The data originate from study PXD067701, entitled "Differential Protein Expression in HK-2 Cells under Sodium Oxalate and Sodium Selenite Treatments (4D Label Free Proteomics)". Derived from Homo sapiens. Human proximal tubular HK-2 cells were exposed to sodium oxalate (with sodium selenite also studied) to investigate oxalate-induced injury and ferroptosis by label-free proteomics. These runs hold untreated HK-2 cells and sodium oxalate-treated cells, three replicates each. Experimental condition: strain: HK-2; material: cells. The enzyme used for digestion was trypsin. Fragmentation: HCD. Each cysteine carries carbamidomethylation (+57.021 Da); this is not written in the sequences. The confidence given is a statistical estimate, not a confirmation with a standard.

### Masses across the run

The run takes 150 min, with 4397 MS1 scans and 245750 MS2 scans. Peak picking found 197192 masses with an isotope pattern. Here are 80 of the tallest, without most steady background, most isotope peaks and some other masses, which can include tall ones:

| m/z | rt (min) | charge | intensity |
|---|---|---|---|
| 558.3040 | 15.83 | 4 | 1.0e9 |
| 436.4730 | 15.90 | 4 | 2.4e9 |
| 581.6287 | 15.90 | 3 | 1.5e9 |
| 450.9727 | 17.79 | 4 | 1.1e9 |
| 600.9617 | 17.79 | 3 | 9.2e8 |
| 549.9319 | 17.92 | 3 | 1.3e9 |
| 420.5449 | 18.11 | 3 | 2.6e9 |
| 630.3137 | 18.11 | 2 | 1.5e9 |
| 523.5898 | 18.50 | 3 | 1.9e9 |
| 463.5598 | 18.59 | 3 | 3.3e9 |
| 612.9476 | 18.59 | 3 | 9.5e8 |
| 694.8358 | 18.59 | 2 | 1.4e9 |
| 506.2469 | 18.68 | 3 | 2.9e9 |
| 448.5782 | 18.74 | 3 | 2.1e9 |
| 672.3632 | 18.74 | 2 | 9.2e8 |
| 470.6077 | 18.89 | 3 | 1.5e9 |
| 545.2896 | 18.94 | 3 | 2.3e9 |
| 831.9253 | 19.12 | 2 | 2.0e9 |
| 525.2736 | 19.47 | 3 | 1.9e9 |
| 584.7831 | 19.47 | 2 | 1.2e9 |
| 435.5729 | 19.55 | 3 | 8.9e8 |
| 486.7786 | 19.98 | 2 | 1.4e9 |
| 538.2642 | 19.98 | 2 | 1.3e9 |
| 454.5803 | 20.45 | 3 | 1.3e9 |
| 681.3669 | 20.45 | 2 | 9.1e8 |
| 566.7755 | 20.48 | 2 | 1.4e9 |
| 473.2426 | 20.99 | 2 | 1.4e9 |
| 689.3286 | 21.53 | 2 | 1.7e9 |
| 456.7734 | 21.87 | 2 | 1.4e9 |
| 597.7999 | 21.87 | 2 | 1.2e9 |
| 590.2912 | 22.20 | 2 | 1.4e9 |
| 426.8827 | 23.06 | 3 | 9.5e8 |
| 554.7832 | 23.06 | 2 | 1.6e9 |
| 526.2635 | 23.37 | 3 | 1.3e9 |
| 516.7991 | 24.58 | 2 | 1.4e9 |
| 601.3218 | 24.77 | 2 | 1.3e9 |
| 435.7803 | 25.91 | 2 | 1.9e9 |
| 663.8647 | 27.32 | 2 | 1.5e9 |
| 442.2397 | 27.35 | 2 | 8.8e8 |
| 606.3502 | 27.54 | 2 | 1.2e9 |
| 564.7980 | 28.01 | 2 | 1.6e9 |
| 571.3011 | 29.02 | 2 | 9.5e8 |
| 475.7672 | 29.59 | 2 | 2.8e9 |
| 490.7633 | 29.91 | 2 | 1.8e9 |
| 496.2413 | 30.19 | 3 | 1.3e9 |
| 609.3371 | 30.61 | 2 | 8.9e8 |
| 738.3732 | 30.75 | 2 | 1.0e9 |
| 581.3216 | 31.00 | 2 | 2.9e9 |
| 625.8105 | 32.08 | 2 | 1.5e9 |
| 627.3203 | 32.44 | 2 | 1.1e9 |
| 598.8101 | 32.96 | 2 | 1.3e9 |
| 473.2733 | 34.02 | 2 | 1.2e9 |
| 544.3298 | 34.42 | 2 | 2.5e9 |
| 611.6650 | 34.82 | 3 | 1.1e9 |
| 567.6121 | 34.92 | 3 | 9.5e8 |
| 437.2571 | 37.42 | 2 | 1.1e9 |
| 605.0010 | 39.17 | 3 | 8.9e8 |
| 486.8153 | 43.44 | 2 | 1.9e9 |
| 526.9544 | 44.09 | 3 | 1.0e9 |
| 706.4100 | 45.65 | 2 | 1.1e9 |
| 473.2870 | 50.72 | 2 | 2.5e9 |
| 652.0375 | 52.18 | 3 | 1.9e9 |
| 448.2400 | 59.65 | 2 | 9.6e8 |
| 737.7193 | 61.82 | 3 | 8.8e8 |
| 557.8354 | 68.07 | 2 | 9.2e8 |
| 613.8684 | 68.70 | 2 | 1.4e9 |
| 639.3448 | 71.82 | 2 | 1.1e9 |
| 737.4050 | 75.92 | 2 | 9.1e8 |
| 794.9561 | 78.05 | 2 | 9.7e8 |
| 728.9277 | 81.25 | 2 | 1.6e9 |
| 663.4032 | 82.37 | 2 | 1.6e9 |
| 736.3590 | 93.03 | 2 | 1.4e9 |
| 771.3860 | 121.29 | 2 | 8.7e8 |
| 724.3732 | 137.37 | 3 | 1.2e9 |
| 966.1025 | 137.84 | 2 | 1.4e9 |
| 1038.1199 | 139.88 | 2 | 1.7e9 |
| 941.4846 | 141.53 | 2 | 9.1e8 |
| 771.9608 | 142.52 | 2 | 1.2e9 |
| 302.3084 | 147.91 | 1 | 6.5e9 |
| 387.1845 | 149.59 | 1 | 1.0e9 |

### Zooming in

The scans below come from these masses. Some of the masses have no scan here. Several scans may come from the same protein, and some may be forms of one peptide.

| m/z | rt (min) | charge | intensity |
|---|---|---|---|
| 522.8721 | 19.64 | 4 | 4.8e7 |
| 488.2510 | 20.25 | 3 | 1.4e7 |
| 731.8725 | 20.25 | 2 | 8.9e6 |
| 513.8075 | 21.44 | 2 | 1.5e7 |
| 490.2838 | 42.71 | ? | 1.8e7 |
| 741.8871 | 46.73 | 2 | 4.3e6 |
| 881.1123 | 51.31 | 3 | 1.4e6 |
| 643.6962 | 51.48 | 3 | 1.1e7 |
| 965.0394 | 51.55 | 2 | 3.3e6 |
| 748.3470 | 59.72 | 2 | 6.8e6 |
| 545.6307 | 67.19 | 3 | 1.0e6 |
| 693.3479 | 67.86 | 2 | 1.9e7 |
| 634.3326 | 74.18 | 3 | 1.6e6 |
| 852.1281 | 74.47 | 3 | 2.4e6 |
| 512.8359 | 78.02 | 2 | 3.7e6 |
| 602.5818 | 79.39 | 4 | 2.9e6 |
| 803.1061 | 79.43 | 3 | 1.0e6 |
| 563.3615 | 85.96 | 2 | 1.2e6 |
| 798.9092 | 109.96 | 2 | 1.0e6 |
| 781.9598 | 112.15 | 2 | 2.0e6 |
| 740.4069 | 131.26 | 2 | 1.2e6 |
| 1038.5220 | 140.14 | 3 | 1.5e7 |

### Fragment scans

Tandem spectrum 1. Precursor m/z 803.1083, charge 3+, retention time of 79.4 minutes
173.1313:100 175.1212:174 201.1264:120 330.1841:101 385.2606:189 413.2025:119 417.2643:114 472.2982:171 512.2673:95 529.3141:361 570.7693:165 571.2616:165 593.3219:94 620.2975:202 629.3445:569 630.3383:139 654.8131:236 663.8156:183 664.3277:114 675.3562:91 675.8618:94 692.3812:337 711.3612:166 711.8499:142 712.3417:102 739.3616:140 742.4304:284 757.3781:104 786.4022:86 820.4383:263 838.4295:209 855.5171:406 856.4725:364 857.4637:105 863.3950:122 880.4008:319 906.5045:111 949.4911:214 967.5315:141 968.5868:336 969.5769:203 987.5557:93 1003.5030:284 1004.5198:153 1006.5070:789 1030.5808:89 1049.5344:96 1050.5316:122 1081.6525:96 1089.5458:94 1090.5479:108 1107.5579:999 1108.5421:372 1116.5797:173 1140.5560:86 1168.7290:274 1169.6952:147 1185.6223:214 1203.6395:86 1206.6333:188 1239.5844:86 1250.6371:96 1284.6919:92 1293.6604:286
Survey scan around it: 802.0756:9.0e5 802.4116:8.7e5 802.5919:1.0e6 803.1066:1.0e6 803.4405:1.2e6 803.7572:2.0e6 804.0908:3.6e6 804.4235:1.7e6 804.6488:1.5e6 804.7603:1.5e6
Best candidate: QNGRDPPDPYVSLLLLPDKNR (very strong, 99%)
From: Extended synaptotagmin-1 (ESYT1, Q9BSJ8)
Labelled peaks:
175.1212	y1
417.2643	y3
570.7693	b10(2+)
571.2616	b5
620.2975	b11(2+)
629.3445	y5
654.8131	b12-H2O(2+)
663.8156	b12(2+)
711.3612	b13-H2O(2+)
711.8499	b13-NH3(2+)
742.4304	y6
855.5171	y7
880.4008	b8
967.5315	y17-H2O(2+)
968.5868	y8
1168.7290	y10
1239.5844	b11
Probably co-isolated: FQHVGTSVFLSVTGEQYGSPIR, charge 3, m/z 803.76; its peaks: y3 385.2606, b4 512.2673, y5 529.3141, y6 692.3812, y7 820.4383, y8 949.4911, y9 1006.5070, y10 1107.5579, y11 1206.6333, y12 1293.6604

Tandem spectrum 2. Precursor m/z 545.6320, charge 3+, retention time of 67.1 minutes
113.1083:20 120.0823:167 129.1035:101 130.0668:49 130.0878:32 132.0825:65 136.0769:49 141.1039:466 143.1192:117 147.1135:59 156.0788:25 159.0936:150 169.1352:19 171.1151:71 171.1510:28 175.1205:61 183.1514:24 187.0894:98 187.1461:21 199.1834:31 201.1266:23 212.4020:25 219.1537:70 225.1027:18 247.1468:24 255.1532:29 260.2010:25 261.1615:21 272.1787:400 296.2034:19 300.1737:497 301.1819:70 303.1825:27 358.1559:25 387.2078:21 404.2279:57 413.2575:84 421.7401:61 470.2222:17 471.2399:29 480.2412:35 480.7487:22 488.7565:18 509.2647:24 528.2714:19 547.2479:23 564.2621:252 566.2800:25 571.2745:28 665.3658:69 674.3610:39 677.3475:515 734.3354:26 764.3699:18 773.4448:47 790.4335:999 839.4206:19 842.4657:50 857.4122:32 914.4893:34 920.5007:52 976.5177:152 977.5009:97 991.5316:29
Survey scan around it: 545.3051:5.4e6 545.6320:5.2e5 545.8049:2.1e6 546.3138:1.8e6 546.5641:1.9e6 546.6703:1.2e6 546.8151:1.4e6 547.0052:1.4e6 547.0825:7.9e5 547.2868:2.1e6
Best candidate: GHYILGDTLGVGTFGK (weak, 40%); or something else (weak, 60%)
From: 5'-AMP-activated protein kinase catalytic subunit alpha-1 (PRKAA1, Q13131), if the peptide is right
Labelled peaks:
120.0823	imm(F)
129.1035	y1-H2O
130.0878	y1-NH3
136.0769	imm(Y)
147.1135	y1
358.1559	b3
471.2399	b4
488.7565	y10-H2O(2+)
509.2647	y5
665.3658	y7
839.4206	b8-H2O
857.4122	b8
976.5177	y10-H2O
977.5009	y10-NH3

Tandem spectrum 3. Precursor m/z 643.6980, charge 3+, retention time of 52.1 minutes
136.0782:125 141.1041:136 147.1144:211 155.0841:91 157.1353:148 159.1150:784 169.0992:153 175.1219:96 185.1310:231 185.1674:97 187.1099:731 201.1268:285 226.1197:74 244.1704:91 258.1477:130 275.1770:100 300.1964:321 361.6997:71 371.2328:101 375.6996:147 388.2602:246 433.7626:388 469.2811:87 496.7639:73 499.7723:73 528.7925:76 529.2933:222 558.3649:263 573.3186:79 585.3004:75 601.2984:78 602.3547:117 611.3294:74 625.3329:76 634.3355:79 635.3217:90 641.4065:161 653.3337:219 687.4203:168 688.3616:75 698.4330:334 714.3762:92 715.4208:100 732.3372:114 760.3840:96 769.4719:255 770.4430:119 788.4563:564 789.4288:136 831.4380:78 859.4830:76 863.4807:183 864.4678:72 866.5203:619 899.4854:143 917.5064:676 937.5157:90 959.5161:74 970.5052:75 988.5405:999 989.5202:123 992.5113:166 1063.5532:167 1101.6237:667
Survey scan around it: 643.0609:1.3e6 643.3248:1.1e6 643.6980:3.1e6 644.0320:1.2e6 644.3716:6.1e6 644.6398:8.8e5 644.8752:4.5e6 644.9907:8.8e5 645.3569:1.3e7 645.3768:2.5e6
Best candidate: LTHVDSPLEAPAGPLGQVK (very strong, 98%)
From: Extended synaptotagmin-1 (ESYT1, Q9BSJ8)
Labelled peaks:
147.1144	y1
226.1197	int PAG
375.6996	b7(2+)
433.7626	y9(2+)
469.2811	y10(2+)
496.7639	b9(2+)
635.3217	b6-H2O
641.4065	y6
653.3337	b6
698.4330	y7
769.4719	y8
789.4288	y16(2+)
863.4807	b8
866.5203	y9
899.4854	y18-H2O(2+)
992.5113	b9
1063.5532	b10
Probably co-isolated: SVLAETEGILQK, charge 2, m/z 644.37; its peaks: b2 187.1099, y2 275.1770, b3 300.1964, b4 371.2328, y3 388.2602, y5 558.3649, y7 788.4563, y8 917.5064, y9 988.5405, y10 1101.6237

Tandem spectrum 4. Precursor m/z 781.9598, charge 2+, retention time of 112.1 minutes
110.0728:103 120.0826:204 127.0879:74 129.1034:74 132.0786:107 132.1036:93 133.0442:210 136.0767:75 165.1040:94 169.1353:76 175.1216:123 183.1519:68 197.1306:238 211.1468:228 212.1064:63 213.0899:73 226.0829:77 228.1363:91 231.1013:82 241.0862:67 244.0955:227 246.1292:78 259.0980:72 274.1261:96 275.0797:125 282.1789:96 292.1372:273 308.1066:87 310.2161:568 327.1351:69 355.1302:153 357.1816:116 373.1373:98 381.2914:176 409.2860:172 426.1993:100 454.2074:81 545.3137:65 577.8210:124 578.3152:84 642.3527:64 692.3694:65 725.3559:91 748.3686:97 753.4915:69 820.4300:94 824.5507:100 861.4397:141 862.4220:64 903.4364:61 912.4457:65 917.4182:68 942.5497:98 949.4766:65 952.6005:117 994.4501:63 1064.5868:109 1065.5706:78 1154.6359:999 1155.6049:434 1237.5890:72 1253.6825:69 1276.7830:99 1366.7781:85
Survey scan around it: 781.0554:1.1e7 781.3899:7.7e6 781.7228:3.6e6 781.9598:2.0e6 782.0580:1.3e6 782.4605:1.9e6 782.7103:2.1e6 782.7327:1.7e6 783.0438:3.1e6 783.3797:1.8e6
Best candidate: VPLVPDLQDVAQLR (moderate, 80%); or something else (very weak, 20%)
From: Extended synaptotagmin-1 (ESYT1, Q9BSJ8), if the peptide is right
Labelled peaks:
169.1353	a2
175.1216	y1
197.1306	b2
310.2161	b3
357.1816	int DLQ
381.2914	a4
409.2860	b4
577.8210	y10(2+)
942.5497	y8
1154.6359	y10
1253.6825	y11
1366.7781	y12

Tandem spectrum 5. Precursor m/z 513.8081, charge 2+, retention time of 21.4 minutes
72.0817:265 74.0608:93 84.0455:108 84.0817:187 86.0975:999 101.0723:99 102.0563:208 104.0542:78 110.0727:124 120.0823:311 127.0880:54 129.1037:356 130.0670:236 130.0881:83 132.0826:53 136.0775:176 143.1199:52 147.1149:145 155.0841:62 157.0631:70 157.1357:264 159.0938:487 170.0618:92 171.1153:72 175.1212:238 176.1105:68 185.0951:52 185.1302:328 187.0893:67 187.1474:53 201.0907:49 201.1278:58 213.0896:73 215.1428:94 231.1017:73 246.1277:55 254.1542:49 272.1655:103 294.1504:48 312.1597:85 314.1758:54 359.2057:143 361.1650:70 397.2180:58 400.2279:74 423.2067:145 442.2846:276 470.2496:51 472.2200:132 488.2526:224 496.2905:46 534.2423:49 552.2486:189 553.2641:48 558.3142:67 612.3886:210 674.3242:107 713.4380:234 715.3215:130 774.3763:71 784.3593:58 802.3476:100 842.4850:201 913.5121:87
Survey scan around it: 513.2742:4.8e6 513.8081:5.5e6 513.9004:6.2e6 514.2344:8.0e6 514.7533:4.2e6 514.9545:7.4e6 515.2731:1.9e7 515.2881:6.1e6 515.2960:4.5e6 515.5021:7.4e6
Best candidate: LAETVAPAVR (very strong, 99%)
From: Extended synaptotagmin-1 (ESYT1, Q9BSJ8)
Labelled peaks:
72.0817	imm(V)
74.0608	imm(T)
84.0455	imm(E-H2O)
86.0975	imm(L/I)
102.0563	imm(E)
157.1357	a2
175.1212	y1
185.1302	b2
254.1542	int TVA-H2O
272.1655	int TVA
314.1758	b3
397.2180	b4-H2O
442.2846	y4
496.2905	y5-NH3
612.3886	y6
713.4380	y7
842.4850	y8
913.5121	y9

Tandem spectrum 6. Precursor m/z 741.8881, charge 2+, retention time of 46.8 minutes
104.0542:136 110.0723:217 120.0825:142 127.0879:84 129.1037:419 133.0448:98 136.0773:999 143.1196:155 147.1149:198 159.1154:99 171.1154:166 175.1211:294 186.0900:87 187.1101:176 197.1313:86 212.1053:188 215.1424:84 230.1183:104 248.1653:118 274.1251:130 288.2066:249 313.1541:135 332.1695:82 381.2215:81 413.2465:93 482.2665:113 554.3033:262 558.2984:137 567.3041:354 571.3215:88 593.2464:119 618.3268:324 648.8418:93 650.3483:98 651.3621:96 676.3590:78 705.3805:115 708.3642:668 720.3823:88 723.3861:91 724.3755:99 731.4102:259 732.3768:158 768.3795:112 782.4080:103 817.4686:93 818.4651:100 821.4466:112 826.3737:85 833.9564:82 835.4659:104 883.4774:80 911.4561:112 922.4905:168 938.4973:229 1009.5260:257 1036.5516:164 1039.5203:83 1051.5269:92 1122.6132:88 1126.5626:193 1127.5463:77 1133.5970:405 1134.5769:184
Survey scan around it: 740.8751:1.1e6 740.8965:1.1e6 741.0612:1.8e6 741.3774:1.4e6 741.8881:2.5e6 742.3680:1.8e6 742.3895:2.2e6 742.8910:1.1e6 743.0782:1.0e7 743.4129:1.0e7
Best candidate: VSYPNTLPESFTK (very strong, 99%)
From: Negative elongation factor B (NELFB, Q8WX92)
Labelled peaks:
120.0825	imm(F)
129.1037	y1-H2O
136.0773	imm(Y)
147.1149	y1
159.1154	a2
187.1101	b2
248.1653	y2
313.1541	int PNT
332.1695	b3-H2O
482.2665	y4
558.2984	y10-H2O(2+)
567.3041	y10(2+)
648.8418	y11(2+)
708.3642	y6
821.4466	y7
922.4905	y8
1036.5516	y9
1133.5970	y10

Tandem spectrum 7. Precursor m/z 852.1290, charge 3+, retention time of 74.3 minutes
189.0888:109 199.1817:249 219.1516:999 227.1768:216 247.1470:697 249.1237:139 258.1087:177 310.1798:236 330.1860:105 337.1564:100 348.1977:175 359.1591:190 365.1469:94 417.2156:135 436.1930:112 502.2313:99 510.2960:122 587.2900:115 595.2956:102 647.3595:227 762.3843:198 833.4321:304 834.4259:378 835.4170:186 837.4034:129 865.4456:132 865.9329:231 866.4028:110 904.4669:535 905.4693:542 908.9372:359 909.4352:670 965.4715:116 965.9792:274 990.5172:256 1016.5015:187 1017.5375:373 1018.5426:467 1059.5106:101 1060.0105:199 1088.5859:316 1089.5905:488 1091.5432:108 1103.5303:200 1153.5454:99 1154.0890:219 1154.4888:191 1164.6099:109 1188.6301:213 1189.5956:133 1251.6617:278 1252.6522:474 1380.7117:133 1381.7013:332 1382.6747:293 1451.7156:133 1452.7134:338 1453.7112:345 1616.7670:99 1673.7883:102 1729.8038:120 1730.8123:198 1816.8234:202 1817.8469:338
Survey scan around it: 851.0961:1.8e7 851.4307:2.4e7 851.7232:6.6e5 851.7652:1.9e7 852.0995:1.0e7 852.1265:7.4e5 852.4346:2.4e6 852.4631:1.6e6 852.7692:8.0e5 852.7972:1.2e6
Best candidate: LIIQSSNGHITTTPTPTQFLCPK (weak, 60%); or something else (weak, 40%)
From: Transcription factor Jun (JUN, P05412), if the peptide is right
Labelled peaks:
199.1817	a2
227.1768	b2
990.5172	y8
1091.5432	y9
1188.6301	y10

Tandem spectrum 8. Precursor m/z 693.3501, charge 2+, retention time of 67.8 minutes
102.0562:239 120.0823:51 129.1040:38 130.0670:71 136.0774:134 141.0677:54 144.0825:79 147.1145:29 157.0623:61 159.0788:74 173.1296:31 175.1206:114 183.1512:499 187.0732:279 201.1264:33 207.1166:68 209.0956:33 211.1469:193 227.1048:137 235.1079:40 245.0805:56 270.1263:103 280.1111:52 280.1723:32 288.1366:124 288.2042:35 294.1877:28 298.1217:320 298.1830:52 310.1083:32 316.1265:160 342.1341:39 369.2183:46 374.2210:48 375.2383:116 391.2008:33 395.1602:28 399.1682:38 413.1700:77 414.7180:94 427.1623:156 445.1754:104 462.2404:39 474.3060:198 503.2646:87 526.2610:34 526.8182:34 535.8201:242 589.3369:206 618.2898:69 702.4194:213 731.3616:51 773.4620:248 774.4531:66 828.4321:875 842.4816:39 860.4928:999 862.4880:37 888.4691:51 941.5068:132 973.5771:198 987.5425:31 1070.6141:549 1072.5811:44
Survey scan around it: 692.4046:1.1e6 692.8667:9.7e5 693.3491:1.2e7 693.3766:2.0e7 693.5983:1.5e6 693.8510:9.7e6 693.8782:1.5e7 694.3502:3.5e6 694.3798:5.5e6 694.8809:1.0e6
Best candidate: EWELPLDEAQR (very strong, 99%)
From: Extended synaptotagmin-1 (ESYT1, Q9BSJ8)
Labelled peaks:
102.0562	a1
175.1206	y1
288.1366	a2
298.1217	b2-H2O
316.1265	b2
374.2210	y3
414.7180	y7(2+)
427.1623	b3-H2O
445.1754	b3
503.2646	y4
618.2898	y5
731.3616	y6
828.4321	y7
941.5068	y8

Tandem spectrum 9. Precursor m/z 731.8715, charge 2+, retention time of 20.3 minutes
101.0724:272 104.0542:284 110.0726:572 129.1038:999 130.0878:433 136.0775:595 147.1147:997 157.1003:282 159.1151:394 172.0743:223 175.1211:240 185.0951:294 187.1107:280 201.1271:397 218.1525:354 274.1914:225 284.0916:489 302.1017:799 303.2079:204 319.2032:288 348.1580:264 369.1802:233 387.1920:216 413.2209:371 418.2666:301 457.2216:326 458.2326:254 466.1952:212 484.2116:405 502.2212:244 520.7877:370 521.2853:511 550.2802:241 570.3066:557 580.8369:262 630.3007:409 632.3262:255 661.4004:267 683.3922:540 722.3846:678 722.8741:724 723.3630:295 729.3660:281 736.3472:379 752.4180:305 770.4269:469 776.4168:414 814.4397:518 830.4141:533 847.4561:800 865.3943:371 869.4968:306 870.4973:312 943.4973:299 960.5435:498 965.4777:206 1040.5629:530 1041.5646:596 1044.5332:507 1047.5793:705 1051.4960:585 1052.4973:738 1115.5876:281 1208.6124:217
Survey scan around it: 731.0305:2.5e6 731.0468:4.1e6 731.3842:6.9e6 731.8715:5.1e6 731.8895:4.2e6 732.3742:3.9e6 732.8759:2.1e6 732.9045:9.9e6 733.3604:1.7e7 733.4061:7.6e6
Best candidate: SPYATLTVGDSSHK (very strong, 99%)
From: Extended synaptotagmin-1 (ESYT1, Q9BSJ8)
Labelled peaks:
110.0726	imm(H)
129.1038	y1-H2O
130.0878	y1-NH3
136.0775	imm(Y)
147.1147	y1
157.1003	a2
185.0951	b2
348.1580	b3
458.2326	y4
630.3007	y6
722.8741	prec-H2O(2+)
723.3630	prec-NH3(2+)
729.3660	y7
830.4141	y8
943.4973	y9
1044.5332	y10
1115.5876	y11

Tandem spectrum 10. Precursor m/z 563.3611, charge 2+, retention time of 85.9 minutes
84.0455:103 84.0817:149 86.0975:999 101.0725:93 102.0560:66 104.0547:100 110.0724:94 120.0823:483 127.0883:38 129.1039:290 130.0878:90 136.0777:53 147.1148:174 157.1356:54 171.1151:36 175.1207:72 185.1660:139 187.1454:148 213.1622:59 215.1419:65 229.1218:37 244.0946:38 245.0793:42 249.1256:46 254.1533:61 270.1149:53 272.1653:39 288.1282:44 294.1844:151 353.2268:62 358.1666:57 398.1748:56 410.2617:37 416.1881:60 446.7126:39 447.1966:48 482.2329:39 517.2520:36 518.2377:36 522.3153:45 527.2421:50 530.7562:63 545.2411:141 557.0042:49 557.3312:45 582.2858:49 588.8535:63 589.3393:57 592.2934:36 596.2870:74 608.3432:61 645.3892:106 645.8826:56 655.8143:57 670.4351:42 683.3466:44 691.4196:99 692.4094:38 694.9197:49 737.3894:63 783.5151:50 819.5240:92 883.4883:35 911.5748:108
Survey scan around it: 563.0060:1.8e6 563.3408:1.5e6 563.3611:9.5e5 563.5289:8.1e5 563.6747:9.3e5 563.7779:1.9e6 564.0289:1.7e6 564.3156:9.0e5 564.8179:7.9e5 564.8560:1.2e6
Best candidate: TLGALTLPLAR (moderate, 70%); or something else (very weak, 30%)
From: Extended synaptotagmin-1 (ESYT1, Q9BSJ8), if the peptide is right
Labelled peaks:
86.0975	imm(L/I)
175.1207	y1
187.1454	a2
215.1419	b2
254.1533	b3-H2O
272.1653	b3
557.3312	b6
670.4351	y6
783.5151	y7
911.5748	y9

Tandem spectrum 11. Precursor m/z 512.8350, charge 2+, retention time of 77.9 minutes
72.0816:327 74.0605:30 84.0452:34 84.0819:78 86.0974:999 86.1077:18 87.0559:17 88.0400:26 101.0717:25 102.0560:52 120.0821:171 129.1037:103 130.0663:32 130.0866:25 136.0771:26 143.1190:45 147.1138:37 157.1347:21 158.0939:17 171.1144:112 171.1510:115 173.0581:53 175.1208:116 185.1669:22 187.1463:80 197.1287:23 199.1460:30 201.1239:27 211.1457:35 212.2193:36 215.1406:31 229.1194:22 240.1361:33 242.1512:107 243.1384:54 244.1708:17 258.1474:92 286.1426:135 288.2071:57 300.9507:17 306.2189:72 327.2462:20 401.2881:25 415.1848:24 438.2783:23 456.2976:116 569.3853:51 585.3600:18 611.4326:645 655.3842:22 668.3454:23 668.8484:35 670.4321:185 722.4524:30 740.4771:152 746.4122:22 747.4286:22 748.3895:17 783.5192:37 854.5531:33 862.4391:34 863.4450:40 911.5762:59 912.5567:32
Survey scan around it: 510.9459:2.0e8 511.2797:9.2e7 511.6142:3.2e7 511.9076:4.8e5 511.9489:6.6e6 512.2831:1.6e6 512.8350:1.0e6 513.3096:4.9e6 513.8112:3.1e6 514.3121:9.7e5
Best candidate: LGALTLPLAR (very strong, 99%)
From: Extended synaptotagmin-1 (ESYT1, Q9BSJ8)
Labelled peaks:
74.0605	imm(T)
86.0974	imm(L/I)
143.1190	a2
158.0939	y1-NH3
171.1144	b2
175.1208	y1
242.1512	b3
438.2783	b5-H2O
456.2976	y4
569.3853	y5
670.4321	y6
783.5192	y7
854.5531	y8
911.5762	y9

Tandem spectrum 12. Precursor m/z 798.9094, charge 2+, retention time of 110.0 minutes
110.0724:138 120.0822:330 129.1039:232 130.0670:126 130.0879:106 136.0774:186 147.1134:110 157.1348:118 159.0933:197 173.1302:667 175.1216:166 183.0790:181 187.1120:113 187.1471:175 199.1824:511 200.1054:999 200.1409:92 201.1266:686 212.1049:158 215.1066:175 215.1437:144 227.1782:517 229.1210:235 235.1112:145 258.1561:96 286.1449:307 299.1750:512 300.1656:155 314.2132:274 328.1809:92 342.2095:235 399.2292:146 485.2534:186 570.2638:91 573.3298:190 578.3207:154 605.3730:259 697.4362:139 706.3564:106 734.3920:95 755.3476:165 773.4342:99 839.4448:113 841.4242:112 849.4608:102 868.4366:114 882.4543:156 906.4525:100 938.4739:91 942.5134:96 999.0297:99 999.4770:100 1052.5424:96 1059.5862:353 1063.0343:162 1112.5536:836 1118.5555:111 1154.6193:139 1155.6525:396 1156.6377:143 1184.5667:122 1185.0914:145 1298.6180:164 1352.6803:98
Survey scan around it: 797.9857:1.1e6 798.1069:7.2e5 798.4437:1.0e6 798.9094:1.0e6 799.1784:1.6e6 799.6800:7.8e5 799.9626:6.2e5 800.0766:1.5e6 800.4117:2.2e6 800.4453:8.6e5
Best candidate: AQVWPFLGQYMEK (very strong, 99%)
From: Extended synaptotagmin-1 (ESYT1, Q9BSJ8)
Labelled peaks:
120.0822	imm(F)
129.1039	y1-H2O
130.0879	y1-NH3
136.0774	imm(Y)
147.1134	y1
159.0933	imm(W)
183.0790	b2-NH3
200.1054	b2
299.1750	b3
485.2534	b4
570.2638	y4
755.3476	y6
868.4366	y7
882.4543	b8-NH3
1112.5536	y9
1298.6180	y10

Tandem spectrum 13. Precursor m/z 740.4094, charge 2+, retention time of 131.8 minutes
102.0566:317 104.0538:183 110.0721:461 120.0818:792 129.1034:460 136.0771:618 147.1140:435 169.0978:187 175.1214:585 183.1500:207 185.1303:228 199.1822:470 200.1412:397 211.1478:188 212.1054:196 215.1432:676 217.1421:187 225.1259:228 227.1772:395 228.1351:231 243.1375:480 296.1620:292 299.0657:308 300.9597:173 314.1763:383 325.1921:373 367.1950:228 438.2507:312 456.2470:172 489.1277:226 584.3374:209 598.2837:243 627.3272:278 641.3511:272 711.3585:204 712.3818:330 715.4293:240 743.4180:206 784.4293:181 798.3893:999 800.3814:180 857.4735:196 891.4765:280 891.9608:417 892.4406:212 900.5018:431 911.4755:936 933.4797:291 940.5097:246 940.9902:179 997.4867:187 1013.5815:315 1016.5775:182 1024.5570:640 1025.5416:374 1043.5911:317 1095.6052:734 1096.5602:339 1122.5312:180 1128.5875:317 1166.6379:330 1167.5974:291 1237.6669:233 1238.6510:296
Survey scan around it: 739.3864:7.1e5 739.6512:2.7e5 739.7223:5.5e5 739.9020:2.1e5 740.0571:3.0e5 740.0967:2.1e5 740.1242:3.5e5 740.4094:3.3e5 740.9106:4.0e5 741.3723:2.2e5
Best candidate: ELAAALLSIYMER (very strong, 99%)
From: Extended synaptotagmin-1 (ESYT1, Q9BSJ8)
Labelled peaks:
102.0566	a1
104.0538	imm(M)
136.0771	imm(Y)
175.1214	y1
215.1432	a2
225.1259	b2-H2O
243.1375	b2
296.1620	b3-H2O
314.1763	b3
367.1950	b4-H2O
456.2470	b5
711.3585	y5
798.3893	y6
911.4755	y7
1024.5570	y8
1095.6052	y9
1166.6379	y10
1237.6669	y11

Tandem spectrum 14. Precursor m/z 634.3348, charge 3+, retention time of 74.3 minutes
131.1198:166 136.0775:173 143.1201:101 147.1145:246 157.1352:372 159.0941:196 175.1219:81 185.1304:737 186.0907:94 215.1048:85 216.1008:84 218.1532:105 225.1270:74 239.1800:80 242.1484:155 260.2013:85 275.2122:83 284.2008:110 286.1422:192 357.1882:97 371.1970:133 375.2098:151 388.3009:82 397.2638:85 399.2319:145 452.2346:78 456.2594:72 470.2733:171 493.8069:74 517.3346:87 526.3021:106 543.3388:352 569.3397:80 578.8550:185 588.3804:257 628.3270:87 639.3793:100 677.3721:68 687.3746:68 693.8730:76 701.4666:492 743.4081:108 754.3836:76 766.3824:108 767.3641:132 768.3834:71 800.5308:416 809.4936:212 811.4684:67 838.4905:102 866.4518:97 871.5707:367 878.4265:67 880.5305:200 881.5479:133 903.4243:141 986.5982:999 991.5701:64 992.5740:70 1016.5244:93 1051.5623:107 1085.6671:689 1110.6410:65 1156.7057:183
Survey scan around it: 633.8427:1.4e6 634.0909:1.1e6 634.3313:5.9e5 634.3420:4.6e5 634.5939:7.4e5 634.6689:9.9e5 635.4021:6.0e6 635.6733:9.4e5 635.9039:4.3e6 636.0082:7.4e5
Best candidate: QTWDQLLLHYQQEAK (weak, 60%); or something else (weak, 40%)
From: Kinetochore-associated protein DSN1 homolog (DSN1, Q9H410), if the peptide is right
Labelled peaks:
136.0775	imm(Y)
147.1145	y1
159.0941	imm(W)
218.1532	y2
628.3270	prec-H2O(3+)
677.3721	y11-NH3(2+)
743.4081	y12(2+)
766.3824	y6
903.4243	y7
1016.5244	y8

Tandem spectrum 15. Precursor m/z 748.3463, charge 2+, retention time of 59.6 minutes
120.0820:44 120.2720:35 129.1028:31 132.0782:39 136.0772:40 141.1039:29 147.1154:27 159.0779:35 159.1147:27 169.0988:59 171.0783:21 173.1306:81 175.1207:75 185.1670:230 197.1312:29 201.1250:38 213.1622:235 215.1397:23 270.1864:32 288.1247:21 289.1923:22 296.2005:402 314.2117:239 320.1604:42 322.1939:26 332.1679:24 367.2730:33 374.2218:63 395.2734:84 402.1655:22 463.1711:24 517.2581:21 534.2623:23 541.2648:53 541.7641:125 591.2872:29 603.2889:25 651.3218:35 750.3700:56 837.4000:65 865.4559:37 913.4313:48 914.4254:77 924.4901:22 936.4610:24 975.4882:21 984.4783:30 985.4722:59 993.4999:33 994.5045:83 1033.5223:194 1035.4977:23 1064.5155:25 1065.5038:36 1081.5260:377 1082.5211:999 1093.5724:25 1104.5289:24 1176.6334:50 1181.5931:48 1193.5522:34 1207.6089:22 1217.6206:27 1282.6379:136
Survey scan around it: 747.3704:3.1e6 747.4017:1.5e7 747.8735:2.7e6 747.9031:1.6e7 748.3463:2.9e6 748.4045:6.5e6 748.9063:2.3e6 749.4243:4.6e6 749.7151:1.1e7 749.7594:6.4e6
Best candidate: STNCPVWEEAFR (strong, 85%); or something else (very weak, 15%)
From: Extended synaptotagmin-1 (ESYT1, Q9BSJ8)
Labelled peaks:
120.0820	imm(F)
171.0783	b2-H2O
175.1207	y1
322.1939	y2
463.1711	b4
517.2581	y8(2+)
651.3218	y5
837.4000	y6
936.4610	y7
1033.5223	y8
1193.5522	y9

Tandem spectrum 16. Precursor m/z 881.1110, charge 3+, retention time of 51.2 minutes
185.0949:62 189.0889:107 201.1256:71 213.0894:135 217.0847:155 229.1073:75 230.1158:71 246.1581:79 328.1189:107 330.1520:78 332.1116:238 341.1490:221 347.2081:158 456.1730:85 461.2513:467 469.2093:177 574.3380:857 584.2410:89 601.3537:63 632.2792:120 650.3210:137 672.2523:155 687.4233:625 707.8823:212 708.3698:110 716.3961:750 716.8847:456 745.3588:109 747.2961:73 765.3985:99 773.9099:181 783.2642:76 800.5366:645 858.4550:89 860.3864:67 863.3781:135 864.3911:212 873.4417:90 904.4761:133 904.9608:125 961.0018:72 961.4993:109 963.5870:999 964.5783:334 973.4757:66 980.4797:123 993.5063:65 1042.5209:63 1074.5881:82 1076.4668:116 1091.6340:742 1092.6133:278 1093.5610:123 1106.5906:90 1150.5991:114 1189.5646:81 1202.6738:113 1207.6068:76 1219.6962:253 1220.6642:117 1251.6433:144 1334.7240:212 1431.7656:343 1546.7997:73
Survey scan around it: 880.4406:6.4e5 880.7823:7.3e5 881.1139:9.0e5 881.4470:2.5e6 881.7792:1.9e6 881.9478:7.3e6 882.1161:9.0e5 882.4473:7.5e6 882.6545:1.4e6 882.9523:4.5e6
Best candidate: VEPMTYLGSSQNEVLNTKPDYQK (weak, 60%); or something else (weak, 40%)
From: Kinetochore-associated protein DSN1 homolog (DSN1, Q9H410), if the peptide is right
Labelled peaks:
201.1256	a2
650.3210	y5
961.0018	y17(2+)
961.4993	y17(2+) M+1
993.5063	y8
1042.5209	y18(2+)
1106.5906	y9
1334.7240	y11
Probably co-isolated: SEDPDQQYLILNTAR, charge 2, m/z 881.95; its peaks: b2 217.0847, y2 246.1581, b3 332.1116, y3 347.2081, y4 461.2513, y5 574.3380, b6 672.2523, y6 687.4233, b9 1076.4668, y9 1091.6340, y12 1431.7656, y13 1546.7997

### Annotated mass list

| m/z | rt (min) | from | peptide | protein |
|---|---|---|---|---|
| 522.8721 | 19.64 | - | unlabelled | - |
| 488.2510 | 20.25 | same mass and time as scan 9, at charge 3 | SPYATLTVGDSSHK | ESYT1 |
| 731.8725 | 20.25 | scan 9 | SPYATLTVGDSSHK | ESYT1 |
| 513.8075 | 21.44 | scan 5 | LAETVAPAVR | ESYT1 |
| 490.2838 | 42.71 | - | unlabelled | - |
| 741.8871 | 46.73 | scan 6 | VSYPNTLPESFTK | NELFB |
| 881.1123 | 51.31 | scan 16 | VEPMTYLGSSQNEVLNTKPDYQK (uncertain) | DSN1, if the peptide is right |
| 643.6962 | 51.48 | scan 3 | LTHVDSPLEAPAGPLGQVK | ESYT1 |
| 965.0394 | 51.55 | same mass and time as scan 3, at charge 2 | LTHVDSPLEAPAGPLGQVK | ESYT1 |
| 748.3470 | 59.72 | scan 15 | STNCPVWEEAFR | ESYT1 |
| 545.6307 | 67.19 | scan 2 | GHYILGDTLGVGTFGK (only a guess) | PRKAA1, if the peptide is right |
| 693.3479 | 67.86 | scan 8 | EWELPLDEAQR | ESYT1 |
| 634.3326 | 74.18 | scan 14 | QTWDQLLLHYQQEAK (uncertain) | DSN1, if the peptide is right |
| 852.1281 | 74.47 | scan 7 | LIIQSSNGHITTTPTPTQFLCPK (uncertain) | JUN, if the peptide is right |
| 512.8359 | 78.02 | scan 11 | LGALTLPLAR | ESYT1 |
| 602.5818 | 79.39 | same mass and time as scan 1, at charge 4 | QNGRDPPDPYVSLLLLPDKNR | ESYT1 |
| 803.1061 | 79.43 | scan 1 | QNGRDPPDPYVSLLLLPDKNR | ESYT1 |
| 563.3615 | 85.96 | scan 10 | TLGALTLPLAR (uncertain) | ESYT1, if the peptide is right |
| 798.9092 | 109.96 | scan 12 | AQVWPFLGQYMEK | ESYT1 |
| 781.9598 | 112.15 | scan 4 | VPLVPDLQDVAQLR (uncertain) | ESYT1, if the peptide is right |
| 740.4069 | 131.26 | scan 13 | ELAAALLSIYMER | ESYT1 |
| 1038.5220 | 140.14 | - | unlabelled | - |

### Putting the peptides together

- Scans 1, 3, 5, 8, 9, 11, 12, 13 and 15: 9 peptides of Extended synaptotagmin-1 (ESYT1, Q9BSJ8). These scans cover residues 147-159, 161-170, 519-530, 554-563, 794-806, 820-833, 958-976, 1000-1020 and 1042-1052 of its 1104 residues. Scans 4 and 10 may belong here too.